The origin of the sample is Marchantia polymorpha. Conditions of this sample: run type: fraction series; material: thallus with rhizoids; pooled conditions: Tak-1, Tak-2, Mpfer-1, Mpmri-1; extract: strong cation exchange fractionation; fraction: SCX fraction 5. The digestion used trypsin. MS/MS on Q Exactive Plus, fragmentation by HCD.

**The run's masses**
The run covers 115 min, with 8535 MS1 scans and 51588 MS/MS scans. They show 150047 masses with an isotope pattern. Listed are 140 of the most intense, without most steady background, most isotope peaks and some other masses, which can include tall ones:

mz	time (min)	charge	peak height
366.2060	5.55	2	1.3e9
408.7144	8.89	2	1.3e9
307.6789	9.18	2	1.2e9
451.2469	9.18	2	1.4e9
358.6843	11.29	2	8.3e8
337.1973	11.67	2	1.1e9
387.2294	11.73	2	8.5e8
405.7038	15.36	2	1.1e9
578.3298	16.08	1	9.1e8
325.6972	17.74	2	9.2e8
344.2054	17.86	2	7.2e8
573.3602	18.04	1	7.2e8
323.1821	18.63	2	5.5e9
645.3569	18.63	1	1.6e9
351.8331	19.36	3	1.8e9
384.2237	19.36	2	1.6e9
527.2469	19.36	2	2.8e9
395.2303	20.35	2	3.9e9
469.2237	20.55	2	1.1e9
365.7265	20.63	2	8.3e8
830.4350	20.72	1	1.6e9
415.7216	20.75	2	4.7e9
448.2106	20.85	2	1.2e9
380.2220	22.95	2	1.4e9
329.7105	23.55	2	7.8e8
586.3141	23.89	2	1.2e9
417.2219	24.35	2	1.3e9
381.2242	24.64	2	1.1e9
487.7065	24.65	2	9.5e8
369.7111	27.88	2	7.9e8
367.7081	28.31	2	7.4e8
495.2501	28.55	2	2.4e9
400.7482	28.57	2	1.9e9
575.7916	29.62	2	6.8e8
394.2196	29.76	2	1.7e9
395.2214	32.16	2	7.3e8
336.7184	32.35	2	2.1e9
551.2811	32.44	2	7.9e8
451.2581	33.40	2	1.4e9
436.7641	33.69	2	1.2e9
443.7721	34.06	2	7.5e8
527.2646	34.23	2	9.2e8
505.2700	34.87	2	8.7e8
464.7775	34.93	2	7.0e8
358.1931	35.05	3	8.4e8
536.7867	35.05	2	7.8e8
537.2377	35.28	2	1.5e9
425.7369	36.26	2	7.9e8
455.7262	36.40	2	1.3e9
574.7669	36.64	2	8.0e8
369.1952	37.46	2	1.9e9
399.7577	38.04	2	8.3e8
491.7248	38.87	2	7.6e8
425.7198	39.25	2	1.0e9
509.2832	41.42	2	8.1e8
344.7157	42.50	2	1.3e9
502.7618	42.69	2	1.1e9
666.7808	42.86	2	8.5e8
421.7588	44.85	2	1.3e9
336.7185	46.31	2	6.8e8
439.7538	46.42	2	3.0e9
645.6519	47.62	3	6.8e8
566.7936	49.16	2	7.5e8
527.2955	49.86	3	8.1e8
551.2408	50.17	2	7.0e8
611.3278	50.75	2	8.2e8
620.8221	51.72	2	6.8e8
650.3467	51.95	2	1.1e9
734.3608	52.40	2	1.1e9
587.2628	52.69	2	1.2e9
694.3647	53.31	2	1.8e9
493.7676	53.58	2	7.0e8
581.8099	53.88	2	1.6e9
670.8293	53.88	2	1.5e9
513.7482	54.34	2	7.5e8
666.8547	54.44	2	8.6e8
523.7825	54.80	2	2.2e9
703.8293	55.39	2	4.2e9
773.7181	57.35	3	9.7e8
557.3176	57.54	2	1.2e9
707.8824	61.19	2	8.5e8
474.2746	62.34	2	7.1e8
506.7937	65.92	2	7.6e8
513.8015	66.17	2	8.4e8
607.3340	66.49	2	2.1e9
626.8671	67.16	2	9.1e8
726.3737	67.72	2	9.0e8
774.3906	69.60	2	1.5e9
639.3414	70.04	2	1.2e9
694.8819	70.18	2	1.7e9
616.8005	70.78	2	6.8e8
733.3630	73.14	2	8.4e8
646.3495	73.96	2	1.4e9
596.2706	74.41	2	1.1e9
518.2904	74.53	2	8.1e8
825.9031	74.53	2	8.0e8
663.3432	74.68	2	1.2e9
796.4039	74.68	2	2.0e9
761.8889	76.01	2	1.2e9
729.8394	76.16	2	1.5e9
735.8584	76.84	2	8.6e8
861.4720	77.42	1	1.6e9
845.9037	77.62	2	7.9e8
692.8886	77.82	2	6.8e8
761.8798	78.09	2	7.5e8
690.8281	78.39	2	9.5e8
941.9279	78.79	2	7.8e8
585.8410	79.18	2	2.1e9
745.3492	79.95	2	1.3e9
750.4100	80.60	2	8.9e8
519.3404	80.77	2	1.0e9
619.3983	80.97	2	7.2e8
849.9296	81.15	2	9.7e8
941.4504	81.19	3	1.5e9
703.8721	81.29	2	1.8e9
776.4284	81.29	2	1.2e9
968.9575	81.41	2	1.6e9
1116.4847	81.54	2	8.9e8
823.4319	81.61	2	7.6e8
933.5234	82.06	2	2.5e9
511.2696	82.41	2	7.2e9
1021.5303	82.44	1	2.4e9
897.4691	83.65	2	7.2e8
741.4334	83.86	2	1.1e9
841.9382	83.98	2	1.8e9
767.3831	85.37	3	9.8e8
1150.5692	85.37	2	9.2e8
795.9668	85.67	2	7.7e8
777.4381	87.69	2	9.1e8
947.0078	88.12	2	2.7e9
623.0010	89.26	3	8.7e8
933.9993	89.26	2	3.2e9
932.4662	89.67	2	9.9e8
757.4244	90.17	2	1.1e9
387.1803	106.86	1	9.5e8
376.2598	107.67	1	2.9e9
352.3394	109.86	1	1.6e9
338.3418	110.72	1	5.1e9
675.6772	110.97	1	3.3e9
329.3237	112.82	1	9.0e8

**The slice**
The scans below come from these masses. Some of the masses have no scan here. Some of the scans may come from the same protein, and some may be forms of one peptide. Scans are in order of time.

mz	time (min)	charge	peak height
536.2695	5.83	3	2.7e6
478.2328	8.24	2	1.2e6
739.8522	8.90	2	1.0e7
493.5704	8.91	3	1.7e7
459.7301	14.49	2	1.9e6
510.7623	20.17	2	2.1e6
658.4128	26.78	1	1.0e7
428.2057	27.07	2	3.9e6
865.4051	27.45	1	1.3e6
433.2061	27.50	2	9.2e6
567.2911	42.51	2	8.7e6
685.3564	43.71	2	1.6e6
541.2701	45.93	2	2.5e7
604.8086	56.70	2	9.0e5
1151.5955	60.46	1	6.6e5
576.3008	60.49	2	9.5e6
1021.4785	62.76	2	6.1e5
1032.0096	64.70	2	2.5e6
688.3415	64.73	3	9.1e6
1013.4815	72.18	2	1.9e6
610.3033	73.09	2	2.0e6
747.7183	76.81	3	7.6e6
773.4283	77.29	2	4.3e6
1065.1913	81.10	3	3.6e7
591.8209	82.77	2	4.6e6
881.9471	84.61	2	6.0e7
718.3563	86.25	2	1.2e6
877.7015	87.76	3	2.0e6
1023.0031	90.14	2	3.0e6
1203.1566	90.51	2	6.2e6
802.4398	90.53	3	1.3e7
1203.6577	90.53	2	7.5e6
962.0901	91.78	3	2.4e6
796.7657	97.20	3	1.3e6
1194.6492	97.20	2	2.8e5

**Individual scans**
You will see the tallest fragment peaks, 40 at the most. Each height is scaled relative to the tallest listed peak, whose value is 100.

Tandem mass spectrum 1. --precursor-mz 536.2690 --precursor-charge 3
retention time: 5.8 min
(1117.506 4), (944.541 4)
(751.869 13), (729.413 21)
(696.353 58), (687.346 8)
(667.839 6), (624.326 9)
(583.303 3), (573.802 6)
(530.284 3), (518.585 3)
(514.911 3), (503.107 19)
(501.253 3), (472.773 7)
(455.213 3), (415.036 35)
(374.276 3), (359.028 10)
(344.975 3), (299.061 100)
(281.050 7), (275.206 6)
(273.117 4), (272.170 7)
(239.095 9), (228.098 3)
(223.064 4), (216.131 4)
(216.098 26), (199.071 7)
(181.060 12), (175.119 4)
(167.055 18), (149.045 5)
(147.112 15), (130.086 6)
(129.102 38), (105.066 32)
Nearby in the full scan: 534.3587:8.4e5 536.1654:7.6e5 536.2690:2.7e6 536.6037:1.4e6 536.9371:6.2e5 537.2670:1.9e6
Match: SQGSTSDSKPEEVKK
How sure: firm, 99%
Competing matches: none in contention
Protein: Translation machinery-associated protein 22 (AXG93_2369s1040, A0A176W702)
Peaks accounted for:
129.10	y1-H2O
130.09	y1-NH3
147.11	y1
199.07	b2-NH3
216.10	b2
273.12	b3
275.21	y2
374.28	y3
455.21	int. PEEV
472.77	y8^2
530.28	y9^2
573.80	y10^2
583.30	int. PEEVK
624.33	y11^2
667.84	y12^2
687.35	y13-H2O^2
696.35	y13^2
729.41	y6
751.87	y14-NH3^2
944.54	y8

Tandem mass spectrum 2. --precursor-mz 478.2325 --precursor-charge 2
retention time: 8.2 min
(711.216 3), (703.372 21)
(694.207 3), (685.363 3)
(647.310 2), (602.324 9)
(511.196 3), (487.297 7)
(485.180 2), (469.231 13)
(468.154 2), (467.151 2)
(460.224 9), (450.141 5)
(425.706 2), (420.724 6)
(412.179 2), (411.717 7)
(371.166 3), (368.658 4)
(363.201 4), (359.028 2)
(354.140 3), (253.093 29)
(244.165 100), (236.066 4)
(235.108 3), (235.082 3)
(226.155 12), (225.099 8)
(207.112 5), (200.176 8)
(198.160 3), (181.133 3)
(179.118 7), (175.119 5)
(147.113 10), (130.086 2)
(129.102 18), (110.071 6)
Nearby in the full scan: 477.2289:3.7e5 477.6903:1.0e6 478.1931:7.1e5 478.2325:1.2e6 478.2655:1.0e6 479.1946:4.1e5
Match: DHTDQALR
How sure: firm, 99%
Competing matches: none in contention
Protein: Pentacotripeptide-repeat region of PRORP domain-containing protein (AXG93_731s1110, A0A176VNS6)
Peaks accounted for:
110.07	H immonium
175.12	y1
225.10	a2
235.08	b2-H2O
253.09	b2
354.14	b3
411.72	y7-H2O^2
469.23	precursor-H2O^2
487.30	y4
602.32	y5
685.36	y6-H2O
703.37	y6

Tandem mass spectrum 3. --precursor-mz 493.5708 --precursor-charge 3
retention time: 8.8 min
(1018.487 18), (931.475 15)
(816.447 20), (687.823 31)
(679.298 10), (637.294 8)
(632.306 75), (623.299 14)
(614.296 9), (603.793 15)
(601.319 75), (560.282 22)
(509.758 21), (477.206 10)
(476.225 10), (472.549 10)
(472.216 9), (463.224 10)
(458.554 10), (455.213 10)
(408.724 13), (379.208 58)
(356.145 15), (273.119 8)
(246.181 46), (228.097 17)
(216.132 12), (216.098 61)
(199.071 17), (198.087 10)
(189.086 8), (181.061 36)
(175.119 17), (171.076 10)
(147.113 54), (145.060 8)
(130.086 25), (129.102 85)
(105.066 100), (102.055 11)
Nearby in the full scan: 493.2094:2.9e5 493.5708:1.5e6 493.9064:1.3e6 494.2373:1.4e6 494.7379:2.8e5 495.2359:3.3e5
Relative to scan 1, this peptide measures about 128.09 Da lighter. The peaks in common include scan 1's b2, b3 and y1. Moved by the same mass, divided by the ion's charge: that scan's y3 to 246.18 (y2 here), y6 to 601.32 (y5 here), y8 to 816.45 (y7 here), y8^2 to 408.72 (y7^2 here), y10^2 to 509.76 (y9^2 here).
Match: SQGSTSDSKPEEVK
How sure: firm, 99%
Competing matches: none in contention
Protein: Translation machinery-associated protein 22 (AXG93_2369s1040, A0A176W702)
Peaks accounted for:
102.06	E immonium
129.10	y1-H2O
130.09	y1-NH3
145.06	int. GS
147.11	y1
171.08	int. ST-H2O
189.09	int. ST
198.09	b2-H2O
199.07	b2-NH3
216.10	b2
216.13	int. SK
246.18	y2
273.12	b3
356.15	int. PEE
408.72	y7^2
455.21	int. PEEV
509.76	y9^2
560.28	y10^2
601.32	y5
603.79	y11^2
623.30	y12-H2O^2
632.31	y12^2
687.82	y13-NH3^2
816.45	y7
931.48	y8

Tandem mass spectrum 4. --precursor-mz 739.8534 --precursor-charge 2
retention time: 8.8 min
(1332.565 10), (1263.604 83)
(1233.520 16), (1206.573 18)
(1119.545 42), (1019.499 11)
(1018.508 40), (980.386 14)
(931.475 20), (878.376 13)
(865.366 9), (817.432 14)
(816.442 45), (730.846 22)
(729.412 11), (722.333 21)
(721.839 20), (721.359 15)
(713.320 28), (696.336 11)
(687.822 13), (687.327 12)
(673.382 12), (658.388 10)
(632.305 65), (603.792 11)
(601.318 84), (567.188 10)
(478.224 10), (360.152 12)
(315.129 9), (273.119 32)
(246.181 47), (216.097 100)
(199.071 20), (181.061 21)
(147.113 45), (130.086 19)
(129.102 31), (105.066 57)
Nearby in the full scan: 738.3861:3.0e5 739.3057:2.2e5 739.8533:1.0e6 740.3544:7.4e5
Same neutral mass as scan 3, in a different charge state and at about the same time. The peaks in common include that scan's b3, y1, y2, y5, y7, y8, y11^2 and y12^2.
Match: SQGSTSDSKPEEVK
How sure: firm, 99%
Competing matches: none in contention
Protein: Translation machinery-associated protein 22 (AXG93_2369s1040, A0A176W702)
Peaks accounted for:
129.10	y1-H2O
130.09	y1-NH3
147.11	y1
199.07	b2-NH3
216.10	b2
246.18	y2
273.12	b3
360.15	b4
601.32	y5
603.79	y11^2
632.31	y12^2
687.33	y13-H2O^2
687.82	y13-NH3^2
696.34	y13^2
729.41	y6
730.85	precursor-H2O^2
816.44	y7
878.38	b9
931.48	y8
1018.51	y9
1119.55	y10
1206.57	y11
1233.52	b12
1263.60	y12

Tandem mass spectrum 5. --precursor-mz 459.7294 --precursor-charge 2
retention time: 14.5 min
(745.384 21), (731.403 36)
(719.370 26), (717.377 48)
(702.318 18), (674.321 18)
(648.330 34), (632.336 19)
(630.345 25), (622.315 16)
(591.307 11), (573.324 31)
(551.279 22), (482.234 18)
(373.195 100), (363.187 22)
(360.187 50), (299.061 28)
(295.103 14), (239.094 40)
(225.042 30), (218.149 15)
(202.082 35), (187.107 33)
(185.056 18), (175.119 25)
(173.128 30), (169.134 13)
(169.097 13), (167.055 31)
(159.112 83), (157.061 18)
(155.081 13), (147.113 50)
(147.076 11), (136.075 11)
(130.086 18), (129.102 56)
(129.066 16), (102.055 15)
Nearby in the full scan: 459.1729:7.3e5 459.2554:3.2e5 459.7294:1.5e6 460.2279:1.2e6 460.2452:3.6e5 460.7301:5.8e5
Match: SNSGPLSEK
How sure: firm, 99%
Competing matches: none in contention
Protein: Uncharacterized protein (AXG93_4461s1260, A0A176WPW2)
Peaks accounted for:
102.06	E immonium
129.10	y1-H2O
130.09	y1-NH3
147.11	y1
185.06	b2-NH3
202.08	b2
363.19	y3
573.32	y5
630.35	y6
717.38	y7

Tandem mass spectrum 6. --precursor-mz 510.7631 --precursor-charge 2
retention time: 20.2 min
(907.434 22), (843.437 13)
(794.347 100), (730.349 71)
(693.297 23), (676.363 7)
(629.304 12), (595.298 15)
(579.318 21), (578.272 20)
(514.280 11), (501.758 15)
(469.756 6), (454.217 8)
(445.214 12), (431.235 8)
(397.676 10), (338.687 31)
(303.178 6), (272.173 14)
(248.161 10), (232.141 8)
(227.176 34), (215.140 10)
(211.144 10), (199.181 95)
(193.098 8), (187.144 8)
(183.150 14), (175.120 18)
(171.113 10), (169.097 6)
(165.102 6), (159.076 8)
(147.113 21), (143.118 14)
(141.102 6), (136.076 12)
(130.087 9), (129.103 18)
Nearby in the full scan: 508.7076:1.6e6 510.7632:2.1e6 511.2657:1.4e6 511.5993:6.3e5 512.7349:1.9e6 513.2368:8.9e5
Match: ILTDM[Oxidation]QQR
How sure: firm, 99%
Competing matches: none in contention
Protein: Pentacotripeptide-repeat region of PRORP domain-containing protein (AXG93_731s1110, A0A176VNS6)
Peaks accounted for:
175.12	y1
187.14	int. LT-CO
199.18	a2
215.14	int. LT
227.18	b2
303.18	y2
397.68	y6^2
431.24	y3
445.21	y7-H2O^2
454.22	y7^2
501.76	precursor-H2O^2
578.27	y4
629.30	y5-CH4SO
693.30	y5
730.35	y6-CH4SO
794.35	y6
843.44	y7-CH4SO
907.43	y7

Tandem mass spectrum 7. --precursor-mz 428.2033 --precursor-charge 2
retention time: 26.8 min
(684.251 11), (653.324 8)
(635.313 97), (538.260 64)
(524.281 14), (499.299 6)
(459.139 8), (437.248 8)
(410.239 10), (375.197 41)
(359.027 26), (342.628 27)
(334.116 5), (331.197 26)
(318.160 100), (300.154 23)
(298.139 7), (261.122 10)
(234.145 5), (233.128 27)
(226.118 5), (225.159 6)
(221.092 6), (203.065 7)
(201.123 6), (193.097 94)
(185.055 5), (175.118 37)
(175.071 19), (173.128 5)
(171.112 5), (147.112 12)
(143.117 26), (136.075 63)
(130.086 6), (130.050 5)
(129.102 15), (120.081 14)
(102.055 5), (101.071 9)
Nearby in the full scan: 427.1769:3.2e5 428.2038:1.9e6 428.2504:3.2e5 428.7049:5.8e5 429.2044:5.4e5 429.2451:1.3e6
Match: GYPYAER
How sure: good, 90%
Competing matches: none in contention
Protein: 1-deoxy-D-xylulose-5-phosphate synthase (AXG93_909s1130, A0A176VFQ7)
Peaks accounted for:
102.06	E immonium
136.08	Y immonium
175.12	y1
193.10	a2
221.09	b2
261.12	y4-NH3^2
318.16	y5^2
375.20	y3
538.26	y4
635.31	y5

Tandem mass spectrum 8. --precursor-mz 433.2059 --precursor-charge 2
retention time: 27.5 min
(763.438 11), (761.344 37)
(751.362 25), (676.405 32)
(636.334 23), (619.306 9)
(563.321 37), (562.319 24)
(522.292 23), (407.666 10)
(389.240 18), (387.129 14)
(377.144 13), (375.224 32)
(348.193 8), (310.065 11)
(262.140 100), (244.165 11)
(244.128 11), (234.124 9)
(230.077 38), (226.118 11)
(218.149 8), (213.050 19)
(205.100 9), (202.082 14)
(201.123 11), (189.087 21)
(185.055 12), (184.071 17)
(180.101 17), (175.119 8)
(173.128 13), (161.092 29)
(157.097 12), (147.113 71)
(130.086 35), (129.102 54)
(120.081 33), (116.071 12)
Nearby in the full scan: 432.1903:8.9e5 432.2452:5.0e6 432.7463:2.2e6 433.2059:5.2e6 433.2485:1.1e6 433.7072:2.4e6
Match: NDNFIDK
How sure: firm, 99%
Competing matches: none in contention
Protein: Photosystem I assembly protein Ycf3 (ycf3, P12202)
Peaks accounted for:
120.08	F immonium
129.10	y1-H2O
130.09	y1-NH3
147.11	y1
202.08	a2
213.05	b2-NH3
230.08	b2
244.13	y2-H2O
262.14	y2
375.22	y3
377.14	int. DNF
522.29	y4
619.31	y5-NH3
636.33	y5
751.36	y6

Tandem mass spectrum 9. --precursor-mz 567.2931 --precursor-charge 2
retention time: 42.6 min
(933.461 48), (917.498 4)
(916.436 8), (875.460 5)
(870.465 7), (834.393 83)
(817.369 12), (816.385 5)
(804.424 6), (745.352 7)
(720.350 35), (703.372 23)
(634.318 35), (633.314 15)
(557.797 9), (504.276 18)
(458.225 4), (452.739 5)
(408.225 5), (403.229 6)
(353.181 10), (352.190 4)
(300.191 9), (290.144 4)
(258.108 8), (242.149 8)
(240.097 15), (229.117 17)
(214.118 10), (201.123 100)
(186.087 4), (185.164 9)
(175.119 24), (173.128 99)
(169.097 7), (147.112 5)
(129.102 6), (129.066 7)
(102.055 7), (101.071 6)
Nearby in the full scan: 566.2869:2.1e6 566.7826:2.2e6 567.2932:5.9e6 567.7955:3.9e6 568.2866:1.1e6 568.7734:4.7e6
Match: SLVNSETIDR
How sure: firm, 99%
Competing matches: none in contention
Protein: Pentacotripeptide-repeat region of PRORP domain-containing protein (AXG93_731s1110, A0A176VNS6)
Peaks accounted for:
102.06	E immonium
173.13	a2
175.12	y1
201.12	b2
214.12	int. VN
229.12	int. ID
290.14	y2
300.19	b3
403.23	y3
458.23	y8-H2O^2
504.28	y4
633.31	y5
720.35	y6
816.39	y7-H2O
817.37	y7-NH3
834.39	y7
916.44	y8-NH3
933.46	y8

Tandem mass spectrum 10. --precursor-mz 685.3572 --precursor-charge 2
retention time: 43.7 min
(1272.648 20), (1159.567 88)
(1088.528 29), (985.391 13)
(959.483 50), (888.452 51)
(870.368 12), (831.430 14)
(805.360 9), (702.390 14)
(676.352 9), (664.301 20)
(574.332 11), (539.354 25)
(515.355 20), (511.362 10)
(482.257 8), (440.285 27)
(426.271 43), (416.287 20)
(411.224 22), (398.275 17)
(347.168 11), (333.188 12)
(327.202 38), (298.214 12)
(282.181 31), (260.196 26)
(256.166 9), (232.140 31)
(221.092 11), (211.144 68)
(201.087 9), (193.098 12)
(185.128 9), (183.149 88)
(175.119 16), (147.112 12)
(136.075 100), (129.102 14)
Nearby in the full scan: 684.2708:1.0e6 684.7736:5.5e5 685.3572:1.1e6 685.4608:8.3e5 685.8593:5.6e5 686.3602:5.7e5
Match: PLAEAGEQLQTGR
How sure: firm, 99%
Competing matches: none in contention
Protein: DNA damage-binding protein 1 (Mp_1g04070, A0AAF6ALB3)
Peaks accounted for:
175.12	y1
183.15	a2
185.13	int. LA
201.09	int. AE
211.14	b2
232.14	y2
282.18	b3
333.19	y3
411.22	b4
482.26	b5
574.33	y5
676.35	precursor-H2O^2
702.39	y6
831.43	y7
888.45	y8
959.48	y9
1088.53	y10
1159.57	y11
1272.65	y12

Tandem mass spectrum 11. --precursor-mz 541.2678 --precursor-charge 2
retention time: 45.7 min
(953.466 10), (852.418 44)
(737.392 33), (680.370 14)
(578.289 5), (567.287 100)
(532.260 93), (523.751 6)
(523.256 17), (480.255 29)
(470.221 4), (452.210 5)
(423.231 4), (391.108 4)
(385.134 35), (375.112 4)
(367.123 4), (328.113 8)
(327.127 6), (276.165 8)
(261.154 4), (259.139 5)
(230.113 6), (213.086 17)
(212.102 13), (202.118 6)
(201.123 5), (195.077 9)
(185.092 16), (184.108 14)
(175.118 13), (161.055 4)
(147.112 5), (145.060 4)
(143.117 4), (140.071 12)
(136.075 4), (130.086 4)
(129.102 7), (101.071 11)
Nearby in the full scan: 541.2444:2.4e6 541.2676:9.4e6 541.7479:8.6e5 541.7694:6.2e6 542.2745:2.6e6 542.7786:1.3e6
Match: QTDGLSGFTR
How sure: firm, 99%
Competing matches: none in contention
Protein: 1-deoxy-D-xylulose-5-phosphate synthase (AXG93_909s1130, A0A176VFQ7)
Peaks accounted for:
101.07	a1
145.06	int. SG
175.12	y1
201.12	int. LS
202.12	a2
212.10	b2-H2O
213.09	b2-NH3
230.11	b2
259.14	y2-NH3
276.17	y2
327.13	b3-H2O
328.11	b3-NH3
385.13	b4-NH3
423.23	y3
480.26	y4
532.26	precursor-H2O^2
567.29	y5
680.37	y6
737.39	y7
852.42	y8
953.47	y9

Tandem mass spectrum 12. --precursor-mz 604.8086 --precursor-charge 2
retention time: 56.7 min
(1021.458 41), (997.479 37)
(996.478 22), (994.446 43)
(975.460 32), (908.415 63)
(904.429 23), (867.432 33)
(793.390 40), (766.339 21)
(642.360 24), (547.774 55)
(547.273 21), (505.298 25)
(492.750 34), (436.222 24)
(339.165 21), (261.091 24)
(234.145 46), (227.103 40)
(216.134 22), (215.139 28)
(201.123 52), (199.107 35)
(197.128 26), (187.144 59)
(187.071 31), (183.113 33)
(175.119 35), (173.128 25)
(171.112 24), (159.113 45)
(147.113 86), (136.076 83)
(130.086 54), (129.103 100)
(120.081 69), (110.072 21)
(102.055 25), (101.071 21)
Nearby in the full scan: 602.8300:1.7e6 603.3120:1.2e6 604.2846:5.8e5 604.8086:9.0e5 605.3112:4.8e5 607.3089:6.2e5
Match: [Gln->pyro-Glu]-QIGGPMHSLASK
How sure: firm, 99%
Competing matches: none in contention
Protein: 1-deoxy-D-xylulose-5-phosphate synthase (AXG93_909s1130, A0A176VFQ7)
Peaks accounted for:
101.07	Q immonium
110.07	H immonium
129.10	y1-H2O
130.09	y1-NH3
147.11	y1
197.13	a2
216.13	y2-H2O
234.15	y2
339.17	b4
436.22	b5
492.75	y10^2
505.30	y5
642.36	y6
904.43	b9
975.46	b10

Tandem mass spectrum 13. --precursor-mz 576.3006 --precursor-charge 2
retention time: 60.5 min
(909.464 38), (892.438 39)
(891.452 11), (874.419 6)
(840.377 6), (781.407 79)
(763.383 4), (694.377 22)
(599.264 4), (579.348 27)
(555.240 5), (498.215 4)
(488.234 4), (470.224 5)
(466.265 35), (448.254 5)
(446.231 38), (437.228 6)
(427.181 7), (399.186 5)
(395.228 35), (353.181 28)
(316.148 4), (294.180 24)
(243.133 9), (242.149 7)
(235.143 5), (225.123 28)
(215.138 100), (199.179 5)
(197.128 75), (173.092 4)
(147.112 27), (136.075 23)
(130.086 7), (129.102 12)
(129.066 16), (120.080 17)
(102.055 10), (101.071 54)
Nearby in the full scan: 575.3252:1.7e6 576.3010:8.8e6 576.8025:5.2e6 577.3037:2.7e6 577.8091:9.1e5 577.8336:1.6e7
Match: EIQSDLATFK
How sure: firm, 99%
Competing matches: none in contention
Protein: Secondary thiamine-phosphate synthase enzyme (Mp_1g28460, A0AAF6AV81)
Peaks accounted for:
101.07	Q immonium
102.06	a1
120.08	F immonium
129.10	y1-H2O
130.09	y1-NH3
147.11	y1
173.09	int. AT
215.14	a2
225.12	b2-H2O
242.15	int. IQ
243.13	b2
294.18	y2
316.15	int. SDL
353.18	b3-H2O
395.23	y3
446.23	y8-H2O^2
448.25	y4-H2O
466.27	y4
555.24	b5-H2O
579.35	y5
694.38	y6
781.41	y7
891.45	y8-H2O
892.44	y8-NH3
909.46	y8

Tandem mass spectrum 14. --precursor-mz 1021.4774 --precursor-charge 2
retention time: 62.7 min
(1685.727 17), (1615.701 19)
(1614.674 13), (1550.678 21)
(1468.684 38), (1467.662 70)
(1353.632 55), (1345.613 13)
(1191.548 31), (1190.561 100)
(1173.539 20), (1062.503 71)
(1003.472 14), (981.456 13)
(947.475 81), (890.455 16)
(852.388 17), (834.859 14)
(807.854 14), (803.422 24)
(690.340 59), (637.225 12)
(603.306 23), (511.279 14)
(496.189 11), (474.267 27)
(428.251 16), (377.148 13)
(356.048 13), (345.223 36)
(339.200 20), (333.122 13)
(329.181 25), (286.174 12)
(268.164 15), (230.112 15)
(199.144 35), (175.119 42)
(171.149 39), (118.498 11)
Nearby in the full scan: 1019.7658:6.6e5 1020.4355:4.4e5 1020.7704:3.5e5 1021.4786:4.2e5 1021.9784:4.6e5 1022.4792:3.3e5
Match: VVSAAM[Oxidation]NYQDGSLSEEGLR
How sure: firm, 99%
Competing matches: none in contention
Protein: Uncharacterized protein (AXG93_4660s1020, A0A176WEI6)
Peaks accounted for:
171.15	a2
175.12	y1
199.14	b2
230.11	int. SAA
268.16	b3-H2O
286.17	b3
329.18	int. VSAA
333.12	int. AM[Oxidation]N
339.20	b4-H2O
345.22	y3
377.15	int. SAAM[Oxidation]
428.25	b5
474.27	y4
603.31	y5
690.34	y6
803.42	y7
807.85	y14^2
834.86	y15-NH3^2
852.39	b8
890.46	y8
947.48	y9
1062.50	y10
1173.54	y11-NH3
1190.56	y11
1353.63	y12
1467.66	y13
1550.68	b15-H2O
1685.73	y15

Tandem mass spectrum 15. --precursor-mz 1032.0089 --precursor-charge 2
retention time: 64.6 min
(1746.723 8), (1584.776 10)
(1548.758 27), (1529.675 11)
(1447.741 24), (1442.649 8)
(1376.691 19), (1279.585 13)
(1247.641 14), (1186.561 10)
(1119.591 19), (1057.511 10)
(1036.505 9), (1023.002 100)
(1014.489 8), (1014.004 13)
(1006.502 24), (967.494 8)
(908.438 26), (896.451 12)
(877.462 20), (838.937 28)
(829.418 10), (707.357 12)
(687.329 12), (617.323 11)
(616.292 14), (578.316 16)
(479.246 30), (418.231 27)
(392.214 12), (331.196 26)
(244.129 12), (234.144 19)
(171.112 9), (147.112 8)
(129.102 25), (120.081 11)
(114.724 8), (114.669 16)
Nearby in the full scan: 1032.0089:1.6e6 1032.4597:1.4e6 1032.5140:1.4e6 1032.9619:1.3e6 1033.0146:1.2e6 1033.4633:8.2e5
Match: EAADKTAEQLEGLEVSSASK
How sure: firm, 99%
Competing matches: none in contention
Protein: Translation machinery-associated protein 22 (AXG93_2369s1040, A0A176W702)
Peaks accounted for:
129.10	y1-H2O
147.11	y1
171.11	int. GL
234.14	y2
244.13	a3
392.21	y4
479.25	y5
578.32	y6
616.29	b6
687.33	b7
707.36	y7
838.94	y16^2
877.46	y9
896.45	y17^2
967.49	y19^2
1006.50	y10
1023.00	precursor-H2O^2
1057.51	b10
1119.59	y11
1186.56	b11
1247.64	y12
1376.69	y13
1447.74	y14
1548.76	y15
1584.78	b15

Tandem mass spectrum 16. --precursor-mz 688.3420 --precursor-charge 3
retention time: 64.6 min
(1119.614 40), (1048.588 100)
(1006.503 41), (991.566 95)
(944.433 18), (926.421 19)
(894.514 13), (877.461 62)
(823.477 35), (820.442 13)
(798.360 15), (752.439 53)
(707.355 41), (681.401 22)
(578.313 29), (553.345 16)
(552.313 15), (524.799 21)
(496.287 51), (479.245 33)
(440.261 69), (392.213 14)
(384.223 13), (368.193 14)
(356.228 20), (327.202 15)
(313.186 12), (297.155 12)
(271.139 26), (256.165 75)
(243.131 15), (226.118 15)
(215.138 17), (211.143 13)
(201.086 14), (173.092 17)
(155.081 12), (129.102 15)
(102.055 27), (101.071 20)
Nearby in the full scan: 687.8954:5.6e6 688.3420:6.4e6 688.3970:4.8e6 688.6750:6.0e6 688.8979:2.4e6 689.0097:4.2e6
Same neutral mass as scan 15, in a different charge state and at about the same time. Shared peaks include that scan's y4, y5, y6, y7, y9 and y10.
Match: EAADKTAEQLEGLEVSSASK
How sure: good, 90%
Competing matches: none in contention
Protein: Translation machinery-associated protein 22 (AXG93_2369s1040, A0A176W702)
Peaks accounted for:
101.07	Q immonium
102.06	a1
129.10	y1-H2O
173.09	a2
201.09	b2
392.21	y4
479.25	y5
578.31	y6
707.36	y7
798.36	b8-H2O
820.44	y8
877.46	y9
926.42	b9-H2O
944.43	b9
1006.50	y10
Probable second peptide in the scan: AALAGPAAAQIPAPR [z=2] - b3 256.17, b4 327.20, b5 384.22, y4 440.26, b7 552.31, y5 553.35, y6 681.40, y7 752.44, y8 823.48, y9 894.51, y10 991.57, y11 1048.59

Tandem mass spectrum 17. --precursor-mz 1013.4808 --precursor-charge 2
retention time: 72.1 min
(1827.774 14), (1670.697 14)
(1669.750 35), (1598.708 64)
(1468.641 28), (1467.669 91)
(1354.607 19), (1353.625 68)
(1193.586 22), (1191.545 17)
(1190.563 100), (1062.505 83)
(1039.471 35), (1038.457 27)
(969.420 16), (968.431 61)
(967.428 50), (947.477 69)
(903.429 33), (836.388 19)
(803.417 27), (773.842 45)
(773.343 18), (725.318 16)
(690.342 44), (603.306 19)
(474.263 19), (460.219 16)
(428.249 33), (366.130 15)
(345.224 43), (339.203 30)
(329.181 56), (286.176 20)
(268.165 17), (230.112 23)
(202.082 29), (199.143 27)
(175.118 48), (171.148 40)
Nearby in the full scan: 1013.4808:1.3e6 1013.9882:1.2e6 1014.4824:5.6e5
Against scan 14, this peptide measures about 15.99 Da lighter. Recurring here: scan 14's y5, y6, y7, y9, y10, y11, y12 and y13. Moved by the same mass: scan 14's b8 to 836.39, y15 to 1669.75.
Match: VVSAAMNYQDGSLSEEGLR
How sure: firm, 99%
Competing matches: none in contention
Protein: Uncharacterized protein (AXG93_4660s1020, A0A176WEI6)
Peaks accounted for:
171.15	a2
175.12	y1
199.14	b2
230.11	int. SAA
268.17	b3-H2O
286.18	b3
329.18	int. VSAA
339.20	b4-H2O
345.22	y3
428.25	b5
474.26	y4
603.31	y5
690.34	y6
803.42	y7
836.39	b8
947.48	y9
1062.51	y10
1190.56	y11
1353.63	y12
1467.67	y13
1598.71	y14
1669.75	y15

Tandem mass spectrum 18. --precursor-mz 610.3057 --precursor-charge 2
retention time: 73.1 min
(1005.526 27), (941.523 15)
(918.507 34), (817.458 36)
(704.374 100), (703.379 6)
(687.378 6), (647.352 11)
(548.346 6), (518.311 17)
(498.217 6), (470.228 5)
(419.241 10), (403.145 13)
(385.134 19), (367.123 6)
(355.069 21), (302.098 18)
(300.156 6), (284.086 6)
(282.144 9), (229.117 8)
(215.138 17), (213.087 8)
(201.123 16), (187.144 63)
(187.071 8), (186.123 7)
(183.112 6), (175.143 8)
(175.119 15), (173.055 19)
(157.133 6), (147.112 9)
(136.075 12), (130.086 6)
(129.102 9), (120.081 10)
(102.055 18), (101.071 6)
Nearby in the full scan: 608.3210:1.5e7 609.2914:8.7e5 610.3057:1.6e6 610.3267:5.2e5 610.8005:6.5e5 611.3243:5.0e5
Match: DGETLGEVMIR
How sure: firm, 99%
Competing matches: none in contention
Protein: Uncharacterized protein (AXG93_4461s1260, A0A176WPW2)
Peaks accounted for:
102.06	E immonium
173.06	b2
175.12	y1
187.07	int. GE
187.14	int. TL-CO
201.12	int. EV-CO
215.14	int. TL
229.12	int. EV
282.14	int. LGE-H2O
284.09	b3-H2O
300.16	int. LGE
302.10	b3
385.13	b4-H2O
403.15	b4
419.24	y3
498.22	b5-H2O
518.31	y4
647.35	y5
704.37	y6
817.46	y7
918.51	y8

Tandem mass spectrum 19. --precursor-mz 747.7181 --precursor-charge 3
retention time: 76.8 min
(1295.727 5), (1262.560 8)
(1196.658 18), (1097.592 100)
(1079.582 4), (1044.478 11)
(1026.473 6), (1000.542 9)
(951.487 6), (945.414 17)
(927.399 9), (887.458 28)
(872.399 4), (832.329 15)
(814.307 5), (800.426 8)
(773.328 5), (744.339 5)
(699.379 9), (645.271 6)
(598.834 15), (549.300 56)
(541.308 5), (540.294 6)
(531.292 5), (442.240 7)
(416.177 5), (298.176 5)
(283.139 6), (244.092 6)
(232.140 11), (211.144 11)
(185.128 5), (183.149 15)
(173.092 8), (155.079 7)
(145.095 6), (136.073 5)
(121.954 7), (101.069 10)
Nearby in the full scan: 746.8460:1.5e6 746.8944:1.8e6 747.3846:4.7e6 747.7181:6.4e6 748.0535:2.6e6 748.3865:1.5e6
Match: ATQDSAEELVVPLSTSAVSAHK with an M+1 precursor
How sure: firm, 99%
Competing matches: none in contention
Protein: DNA damage-binding protein 1 (Mp_1g04070, A0AAF6ALB3)
Peaks accounted for:
101.07	Q immonium
145.10	a2
155.08	b2-H2O
173.09	b2
183.15	int. PL-CO
211.14	int. PL
244.09	int. QD
283.14	b3-H2O
298.18	int. PLS
416.18	b4
442.24	y4
540.29	y11-H2O^2
541.31	y5
549.30	y11^2
598.83	y12^2
699.38	y7
800.43	y8
832.33	b8
887.46	y9
927.40	b9-H2O
945.41	b9
1000.54	y10
1026.47	b10-H2O
1044.48	b10
1079.58	y11-H2O
1097.59	y11
1196.66	y12
1295.73	y13

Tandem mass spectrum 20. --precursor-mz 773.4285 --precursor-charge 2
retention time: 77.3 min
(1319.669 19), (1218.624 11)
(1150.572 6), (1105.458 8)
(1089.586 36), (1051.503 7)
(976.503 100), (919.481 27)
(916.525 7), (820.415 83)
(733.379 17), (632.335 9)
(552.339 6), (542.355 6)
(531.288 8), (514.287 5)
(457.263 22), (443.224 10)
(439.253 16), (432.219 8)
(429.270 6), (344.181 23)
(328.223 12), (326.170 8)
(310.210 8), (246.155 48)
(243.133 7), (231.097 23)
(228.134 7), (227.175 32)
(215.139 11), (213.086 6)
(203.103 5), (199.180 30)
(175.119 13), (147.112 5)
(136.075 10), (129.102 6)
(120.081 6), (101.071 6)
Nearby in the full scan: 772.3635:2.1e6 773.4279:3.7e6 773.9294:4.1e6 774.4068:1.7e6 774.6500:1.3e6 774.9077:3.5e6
Match: LLTELGVSTTVADAR
How sure: firm, 99%
Competing matches: none in contention
Protein: 1-deoxy-D-xylulose-5-phosphate synthase (AXG93_909s1130, A0A176VFQ7)
Peaks accounted for:
175.12	y1
199.18	a2
203.10	int. TT
213.09	int. TE-H2O
215.14	int. LT
227.18	b2
231.10	int. TE
243.13	int. EL
246.16	y2
310.21	b3-H2O
326.17	int. LTE-H2O
328.22	b3
344.18	int. LTE
429.27	a4
432.22	y4
439.25	b4-H2O
457.26	b4
531.29	y5
552.34	b5-H2O
632.34	y6
733.38	y7
820.42	y8
919.48	y9
976.50	y10
1089.59	y11
1218.62	y12
1319.67	y13

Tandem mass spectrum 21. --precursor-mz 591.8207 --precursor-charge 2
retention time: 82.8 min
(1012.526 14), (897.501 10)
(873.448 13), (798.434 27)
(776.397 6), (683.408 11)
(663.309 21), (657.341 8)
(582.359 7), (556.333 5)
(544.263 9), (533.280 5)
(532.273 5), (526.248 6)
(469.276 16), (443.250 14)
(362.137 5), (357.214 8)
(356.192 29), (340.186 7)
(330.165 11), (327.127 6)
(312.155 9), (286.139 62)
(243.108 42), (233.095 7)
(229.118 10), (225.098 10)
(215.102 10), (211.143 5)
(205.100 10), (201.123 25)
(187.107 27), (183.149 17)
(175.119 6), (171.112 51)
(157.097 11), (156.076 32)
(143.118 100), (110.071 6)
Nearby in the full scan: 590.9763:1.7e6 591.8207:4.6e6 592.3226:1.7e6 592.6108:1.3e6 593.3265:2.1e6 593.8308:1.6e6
Match: GLDVDTLIISH
How sure: firm, 99%
Competing matches: none in contention
Protein: Uncharacterized protein (AXG93_2018s1220, A0A176WFA4)
Peaks accounted for:
110.07	H immonium
143.12	a2
156.08	y1
171.11	b2
187.11	int. DV-CO
201.12	int. IS
215.10	int. DV
225.10	y2-H2O
229.12	int. LD
243.11	y2
286.14	b3
312.16	int. DTL-H2O
330.17	int. DTL
356.19	y3
443.25	int. DTLI
469.28	y4
582.36	y5
683.41	y6
798.43	y7
897.50	y8
1012.53	y9

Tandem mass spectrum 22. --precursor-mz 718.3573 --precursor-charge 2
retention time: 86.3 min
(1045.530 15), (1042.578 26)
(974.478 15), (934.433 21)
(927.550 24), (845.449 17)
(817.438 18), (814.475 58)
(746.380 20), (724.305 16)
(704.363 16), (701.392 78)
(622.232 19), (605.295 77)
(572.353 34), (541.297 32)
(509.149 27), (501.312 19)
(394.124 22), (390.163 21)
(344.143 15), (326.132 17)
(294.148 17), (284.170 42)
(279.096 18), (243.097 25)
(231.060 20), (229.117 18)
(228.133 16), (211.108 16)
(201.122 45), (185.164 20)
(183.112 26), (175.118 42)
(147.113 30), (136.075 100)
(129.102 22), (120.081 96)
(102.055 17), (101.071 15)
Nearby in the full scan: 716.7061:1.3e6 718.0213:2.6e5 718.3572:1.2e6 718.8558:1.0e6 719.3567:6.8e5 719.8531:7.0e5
Match: DDYDLLEAVQVR
How sure: firm, 99%
Competing matches: none in contention
Protein: DNA damage-binding protein 1 (Mp_1g04070, A0AAF6ALB3)
Peaks accounted for:
101.07	Q immonium
102.06	E immonium
136.08	Y immonium
175.12	y1
231.06	b2
394.12	b3
501.31	y4
509.15	b4
572.35	y5
622.23	b5
701.39	y6
814.48	y7
927.55	y8
1042.58	y9

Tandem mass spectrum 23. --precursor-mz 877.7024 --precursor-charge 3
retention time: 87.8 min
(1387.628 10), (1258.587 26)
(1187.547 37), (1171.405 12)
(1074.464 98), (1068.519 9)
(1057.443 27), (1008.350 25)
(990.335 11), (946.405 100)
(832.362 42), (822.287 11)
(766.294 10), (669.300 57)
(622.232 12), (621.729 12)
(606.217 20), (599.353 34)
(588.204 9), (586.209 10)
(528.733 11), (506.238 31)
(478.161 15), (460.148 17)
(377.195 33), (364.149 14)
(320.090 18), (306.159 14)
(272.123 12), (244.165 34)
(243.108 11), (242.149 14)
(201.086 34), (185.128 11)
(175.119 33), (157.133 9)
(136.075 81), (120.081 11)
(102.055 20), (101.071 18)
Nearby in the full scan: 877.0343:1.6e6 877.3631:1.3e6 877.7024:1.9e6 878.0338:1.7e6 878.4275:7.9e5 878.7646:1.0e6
Match: DGM[Oxidation]SAQSEGEYAEALQNYYEAMR with an M+2 precursor
How sure: firm, 99%
Competing matches: none in contention
Protein: Photosystem I assembly protein Ycf3 (ycf3, P12202)
Peaks accounted for:
101.07	Q immonium
102.06	E immonium
136.08	Y immonium
157.13	int. AL-CO
175.12	y1
185.13	int. AL
201.09	int. AE
242.15	int. LQ
243.11	int. QN
272.12	int. AEA
306.16	y2
320.09	b3
364.15	int. EYA
377.20	y3
460.15	b5-H2O
478.16	b5
506.24	y4
528.73	y8-H2O^2
588.20	b6-H2O
606.22	b6
669.30	y5
822.29	b8
832.36	y6
946.41	y7
990.34	b10-H2O
1008.35	b10
1057.44	y8-NH3
1074.46	y8
1187.55	y9
1258.59	y10
1387.63	y11

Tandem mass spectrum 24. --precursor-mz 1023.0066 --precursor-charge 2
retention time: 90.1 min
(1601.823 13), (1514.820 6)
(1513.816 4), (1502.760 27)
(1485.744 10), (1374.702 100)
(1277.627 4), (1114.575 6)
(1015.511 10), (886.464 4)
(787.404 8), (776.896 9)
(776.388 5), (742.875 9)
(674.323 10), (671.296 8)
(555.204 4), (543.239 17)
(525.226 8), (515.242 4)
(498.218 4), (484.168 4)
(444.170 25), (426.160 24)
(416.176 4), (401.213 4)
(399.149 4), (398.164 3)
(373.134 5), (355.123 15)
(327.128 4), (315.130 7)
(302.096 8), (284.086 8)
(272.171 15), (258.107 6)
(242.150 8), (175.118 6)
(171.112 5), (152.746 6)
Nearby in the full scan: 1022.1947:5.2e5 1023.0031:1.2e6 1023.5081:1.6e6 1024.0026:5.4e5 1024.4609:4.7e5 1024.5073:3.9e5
Match: EGDAAVQPYVEVLSWEPR
How sure: firm, 99%
Competing matches: none in contention
Protein: procollagen-proline 4-dioxygenase (AXG93_1028s1110, A0A176W8X4)
Peaks accounted for:
171.11	int. AV
175.12	y1
242.15	int. AAV
258.11	int. DAA
272.17	y2
284.09	b3-H2O
302.10	b3
315.13	int. GDAA
355.12	b4-H2O
373.13	b4
401.21	y3
416.18	a5
426.16	b5-H2O
444.17	b5
515.24	a6
525.23	b6-H2O
543.24	b6
671.30	b7
674.32	y5
742.88	y12-H2O^2
787.40	y6
886.46	y7
1015.51	y8
1114.58	y9
1374.70	y11
1485.74	y12-NH3
1502.76	y12
1601.82	y13

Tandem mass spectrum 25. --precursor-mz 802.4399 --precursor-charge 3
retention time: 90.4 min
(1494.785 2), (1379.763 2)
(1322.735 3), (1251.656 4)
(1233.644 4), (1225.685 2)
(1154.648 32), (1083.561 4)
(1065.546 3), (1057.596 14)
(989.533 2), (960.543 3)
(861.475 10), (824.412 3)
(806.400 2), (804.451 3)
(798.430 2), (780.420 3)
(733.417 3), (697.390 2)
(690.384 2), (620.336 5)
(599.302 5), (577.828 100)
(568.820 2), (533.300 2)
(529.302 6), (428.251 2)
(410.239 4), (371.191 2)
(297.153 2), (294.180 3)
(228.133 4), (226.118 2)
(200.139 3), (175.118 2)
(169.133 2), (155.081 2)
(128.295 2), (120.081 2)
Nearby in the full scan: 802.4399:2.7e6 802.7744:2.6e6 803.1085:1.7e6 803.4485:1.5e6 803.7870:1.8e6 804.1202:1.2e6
Match: QVSLPTATLDGPAPPVGALSSALSR
How sure: firm, 99%
Competing matches: none in contention
Protein: 1-deoxy-D-xylulose-5-phosphate synthase (AXG93_909s1130, A0A176VFQ7)
Peaks accounted for:
155.08	int. GP
175.12	y1
200.14	a2
226.12	int. GPA
228.13	b2
294.18	int. PPV
297.15	b3-H2O
371.19	int. PTAT
410.24	b4-H2O
428.25	b4
529.30	y11^2
533.30	y5
568.82	y12-H2O^2
577.83	y12^2
599.30	int. PTATLD
620.34	y6
690.38	y15^2
697.39	b7
733.42	y7
780.42	b8-H2O
798.43	b8
804.45	y8
861.48	y9
960.54	y10
989.53	y21^2
1057.60	y11
1065.55	b11-H2O
1083.56	b11
1154.65	y12
1225.69	y13
1233.64	b13-H2O
1251.66	b13
1322.74	y14
1379.76	y15
1494.79	y16

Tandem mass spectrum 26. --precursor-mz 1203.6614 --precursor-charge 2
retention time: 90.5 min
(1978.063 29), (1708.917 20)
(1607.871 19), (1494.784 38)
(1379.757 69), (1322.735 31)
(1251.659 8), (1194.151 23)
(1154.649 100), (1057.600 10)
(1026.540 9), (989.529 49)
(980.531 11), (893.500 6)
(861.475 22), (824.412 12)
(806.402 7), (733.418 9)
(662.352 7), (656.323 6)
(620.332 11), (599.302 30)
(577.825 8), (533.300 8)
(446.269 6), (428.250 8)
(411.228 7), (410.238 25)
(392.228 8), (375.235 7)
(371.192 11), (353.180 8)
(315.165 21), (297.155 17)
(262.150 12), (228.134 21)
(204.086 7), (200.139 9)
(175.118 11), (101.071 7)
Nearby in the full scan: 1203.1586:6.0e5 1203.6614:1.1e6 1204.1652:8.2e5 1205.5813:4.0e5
Match: QVSLPTATLDGPAPPVGALSSALSR with an M+1 precursor
How sure: firm, 99%
Competing matches: none in contention
Protein: 1-deoxy-D-xylulose-5-phosphate synthase (AXG93_909s1130, A0A176VFQ7)
Peaks accounted for:
101.07	a1
175.12	y1
200.14	a2
228.13	b2
262.15	y2
297.16	b3-H2O
315.17	b3
371.19	int. PTAT
375.24	y3
410.24	b4-H2O
428.25	b4
446.27	y4
533.30	y5
577.83	y12^2
599.30	int. PTATLD
620.33	y6
733.42	y7
861.48	y9
893.50	b9-H2O
980.53	y21-H2O^2
989.53	y21^2
1026.54	b10
1057.60	y11
1154.65	y12
1194.15	precursor-H2O^2
1251.66	b13
1322.74	y14
1379.76	y15
1494.78	y16
1607.87	y17
1708.92	y18
1978.06	y21

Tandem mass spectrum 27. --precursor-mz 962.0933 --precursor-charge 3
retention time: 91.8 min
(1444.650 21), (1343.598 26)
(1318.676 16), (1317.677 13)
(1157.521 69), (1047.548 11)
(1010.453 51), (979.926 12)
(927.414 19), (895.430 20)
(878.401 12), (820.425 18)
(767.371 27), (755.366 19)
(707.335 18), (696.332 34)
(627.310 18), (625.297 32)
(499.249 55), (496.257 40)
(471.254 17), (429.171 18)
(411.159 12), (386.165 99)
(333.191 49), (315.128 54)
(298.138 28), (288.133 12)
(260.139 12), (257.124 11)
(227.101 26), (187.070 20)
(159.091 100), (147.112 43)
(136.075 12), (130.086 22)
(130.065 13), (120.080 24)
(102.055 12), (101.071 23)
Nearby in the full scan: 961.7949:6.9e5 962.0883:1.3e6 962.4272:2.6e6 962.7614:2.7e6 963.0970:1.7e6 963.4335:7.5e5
Match: GEQAIQQGDPEASETWFDQAAEYWK
How sure: firm, 99%
Competing matches: none in contention
Protein: Photosystem I assembly protein Ycf3 (ycf3, P12202)
Peaks accounted for:
101.07	Q immonium
102.06	E immonium
120.08	F immonium
130.09	y1-NH3
136.08	Y immonium
147.11	y1
159.09	W immonium
187.07	b2
227.10	int. PE
257.12	int. QQ
260.14	int. TW-CO
288.13	int. TW
298.14	int. PEA
315.13	b3
333.19	y2
386.17	b4
429.17	int. QQGD
471.25	a5
496.26	y3
499.25	b5
625.30	y4
627.31	b6
696.33	y5
755.37	b7
767.37	y6
878.40	y7-NH3
895.43	y7
927.41	b9
1010.45	y8
1157.52	y9
1343.60	y10
1444.65	y11

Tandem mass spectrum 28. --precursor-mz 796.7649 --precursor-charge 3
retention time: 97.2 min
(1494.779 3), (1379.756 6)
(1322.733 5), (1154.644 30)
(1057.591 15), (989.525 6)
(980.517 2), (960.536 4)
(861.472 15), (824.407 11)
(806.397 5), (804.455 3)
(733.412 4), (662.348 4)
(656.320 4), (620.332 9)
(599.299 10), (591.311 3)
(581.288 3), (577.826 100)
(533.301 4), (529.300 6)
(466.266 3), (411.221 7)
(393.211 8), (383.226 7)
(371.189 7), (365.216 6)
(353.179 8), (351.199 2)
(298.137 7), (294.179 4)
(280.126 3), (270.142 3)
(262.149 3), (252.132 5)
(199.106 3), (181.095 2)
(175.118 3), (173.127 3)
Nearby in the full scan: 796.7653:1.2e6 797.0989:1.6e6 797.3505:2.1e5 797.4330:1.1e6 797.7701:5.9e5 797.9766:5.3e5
Against scan 25, the neutral mass is about 17.02 Da lighter. Recurring here: that scan's y11, y11^2, y12, y12^2, y14, y15, y16 and y21^2. Shifted by that mass: that scan's b4 to 411.22.
Match: [Gln->pyro-Glu]-QVSLPTATLDGPAPPVGALSSALSR
How sure: firm, 99%
Competing matches: none in contention
Protein: 1-deoxy-D-xylulose-5-phosphate synthase (AXG93_909s1130, A0A176VFQ7)
Peaks accounted for:
175.12	y1
181.10	int. PT-H2O
199.11	int. PT
262.15	y2
270.14	a3
280.13	b3-H2O
294.18	int. PPV
298.14	b3
351.20	int. PPVG
365.22	int. APPV
371.19	int. PTAT
383.23	a4
393.21	b4-H2O
411.22	b4
529.30	y11^2
533.30	y5
577.83	y12^2
591.31	b6-H2O
599.30	int. PTATLD
620.33	y6
662.35	b7-H2O
733.41	y7
804.46	y8
861.47	y9
960.54	y10
980.52	y21-H2O^2
989.53	y21^2
1057.59	y11
1154.64	y12
1322.73	y14
1379.76	y15
1494.78	y16

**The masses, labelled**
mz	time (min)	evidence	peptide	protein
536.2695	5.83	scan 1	SQGSTSDSKPEEVKK	Translation machinery-associated protein 22 (A0A176W702)
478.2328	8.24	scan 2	DHTDQALR	Pentacotripeptide-repeat region of PRORP domain-containing protein (A0A176VNS6)
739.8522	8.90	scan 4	SQGSTSDSKPEEVK	Translation machinery-associated protein 22 (A0A176W702)
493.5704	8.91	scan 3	SQGSTSDSKPEEVK	Translation machinery-associated protein 22 (A0A176W702)
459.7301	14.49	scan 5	SNSGPLSEK	Uncharacterized protein (A0A176WPW2)
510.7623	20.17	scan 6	ILTDM[Oxidation]QQR	Pentacotripeptide-repeat region of PRORP domain-containing protein (A0A176VNS6)
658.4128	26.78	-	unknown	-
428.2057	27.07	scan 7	GYPYAER	1-deoxy-D-xylulose-5-phosphate synthase (A0A176VFQ7)
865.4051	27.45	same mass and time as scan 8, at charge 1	NDNFIDK	ycf3
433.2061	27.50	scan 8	NDNFIDK	ycf3
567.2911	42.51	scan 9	SLVNSETIDR	Pentacotripeptide-repeat region of PRORP domain-containing protein (A0A176VNS6)
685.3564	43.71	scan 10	PLAEAGEQLQTGR	DNA damage-binding protein 1 (A0AAF6ALB3)
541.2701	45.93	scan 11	QTDGLSGFTR	1-deoxy-D-xylulose-5-phosphate synthase (A0A176VFQ7)
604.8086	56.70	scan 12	[Gln->pyro-Glu]-QIGGPMHSLASK	1-deoxy-D-xylulose-5-phosphate synthase (A0A176VFQ7)
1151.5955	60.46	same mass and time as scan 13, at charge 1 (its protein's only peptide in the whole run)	EIQSDLATFK	Secondary thiamine-phosphate synthase enzyme (A0AAF6AV81) (rests on one peptide)
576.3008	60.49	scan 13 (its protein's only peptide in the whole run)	EIQSDLATFK	Secondary thiamine-phosphate synthase enzyme (A0AAF6AV81) (rests on one peptide)
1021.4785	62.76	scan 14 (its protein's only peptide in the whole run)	VVSAAM[Oxidation]NYQDGSLSEEGLR	Uncharacterized protein (A0A176WEI6) (rests on one peptide)
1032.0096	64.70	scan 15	EAADKTAEQLEGLEVSSASK	Translation machinery-associated protein 22 (A0A176W702)
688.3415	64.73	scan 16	EAADKTAEQLEGLEVSSASK	Translation machinery-associated protein 22 (A0A176W702)
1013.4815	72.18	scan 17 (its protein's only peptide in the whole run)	VVSAAMNYQDGSLSEEGLR	Uncharacterized protein (A0A176WEI6) (rests on one peptide)
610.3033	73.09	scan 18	DGETLGEVMIR	Uncharacterized protein (A0A176WPW2)
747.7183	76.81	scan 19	ATQDSAEELVVPLSTSAVSAHK with an M+1 precursor	DNA damage-binding protein 1 (A0AAF6ALB3)
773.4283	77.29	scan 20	LLTELGVSTTVADAR	1-deoxy-D-xylulose-5-phosphate synthase (A0A176VFQ7)
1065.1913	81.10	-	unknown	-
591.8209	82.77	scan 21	GLDVDTLIISH	Uncharacterized protein (A0A176WFA4)
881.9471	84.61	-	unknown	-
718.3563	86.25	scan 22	DDYDLLEAVQVR	DNA damage-binding protein 1 (A0AAF6ALB3)
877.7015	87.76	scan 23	DGM[Oxidation]SAQSEGEYAEALQNYYEAMR with an M+2 precursor	ycf3
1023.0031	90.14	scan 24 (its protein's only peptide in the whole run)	EGDAAVQPYVEVLSWEPR	procollagen-proline 4-dioxygenase (A0A176W8X4) (rests on one peptide)
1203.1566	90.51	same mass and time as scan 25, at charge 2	QVSLPTATLDGPAPPVGALSSALSR	1-deoxy-D-xylulose-5-phosphate synthase (A0A176VFQ7)
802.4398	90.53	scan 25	QVSLPTATLDGPAPPVGALSSALSR	1-deoxy-D-xylulose-5-phosphate synthase (A0A176VFQ7)
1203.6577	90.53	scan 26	QVSLPTATLDGPAPPVGALSSALSR with an M+1 precursor	1-deoxy-D-xylulose-5-phosphate synthase (A0A176VFQ7)
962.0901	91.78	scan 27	GEQAIQQGDPEASETWFDQAAEYWK	ycf3
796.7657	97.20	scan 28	[Gln->pyro-Glu]-QVSLPTATLDGPAPPVGALSSALSR	1-deoxy-D-xylulose-5-phosphate synthase (A0A176VFQ7)
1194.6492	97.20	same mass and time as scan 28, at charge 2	[Gln->pyro-Glu]-QVSLPTATLDGPAPPVGALSSALSR	1-deoxy-D-xylulose-5-phosphate synthase (A0A176VFQ7)

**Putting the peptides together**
- Scans 1, 3, 4, 15 and 16: 3 peptides of Translation machinery-associated protein 22 (AXG93_2369s1040, A0A176W702). These scans cover residues 58-92 of its 198 residues.
- Scans 2, 6 and 9: 3 peptides of Pentacotripeptide-repeat region of PRORP domain-containing protein (AXG93_731s1110, A0A176VNS6). These scans cover residues 500-507 and 619-636 of its 844 residues.
- Scans 5 and 18: 2 peptides of Uncharacterized protein (AXG93_4461s1260, A0A176WPW2). These scans cover residues 394-404 and 499-507 of its 560 residues.
- Scans 7, 11, 12, 20, 25, 26 and 28: 5 peptides of 1-deoxy-D-xylulose-5-phosphate synthase (AXG93_909s1130, A0A176VFQ7). These scans cover residues 188-197, 271-295, 315-326, 389-395 and 629-643 of its 804 residues.
- Scans 8, 23 and 27: 3 peptides of Photosystem I assembly protein Ycf3 (ycf3, P12202). These scans cover residues 7-13, 41-63 and 120-144 of its 167 residues.
- Scans 10, 19 and 22: 3 peptides of DNA damage-binding protein 1 (Mp_1g04070, A0AAF6ALB3). These scans cover residues 196-208, 764-785 and 1274-1285 of its 1378 residues.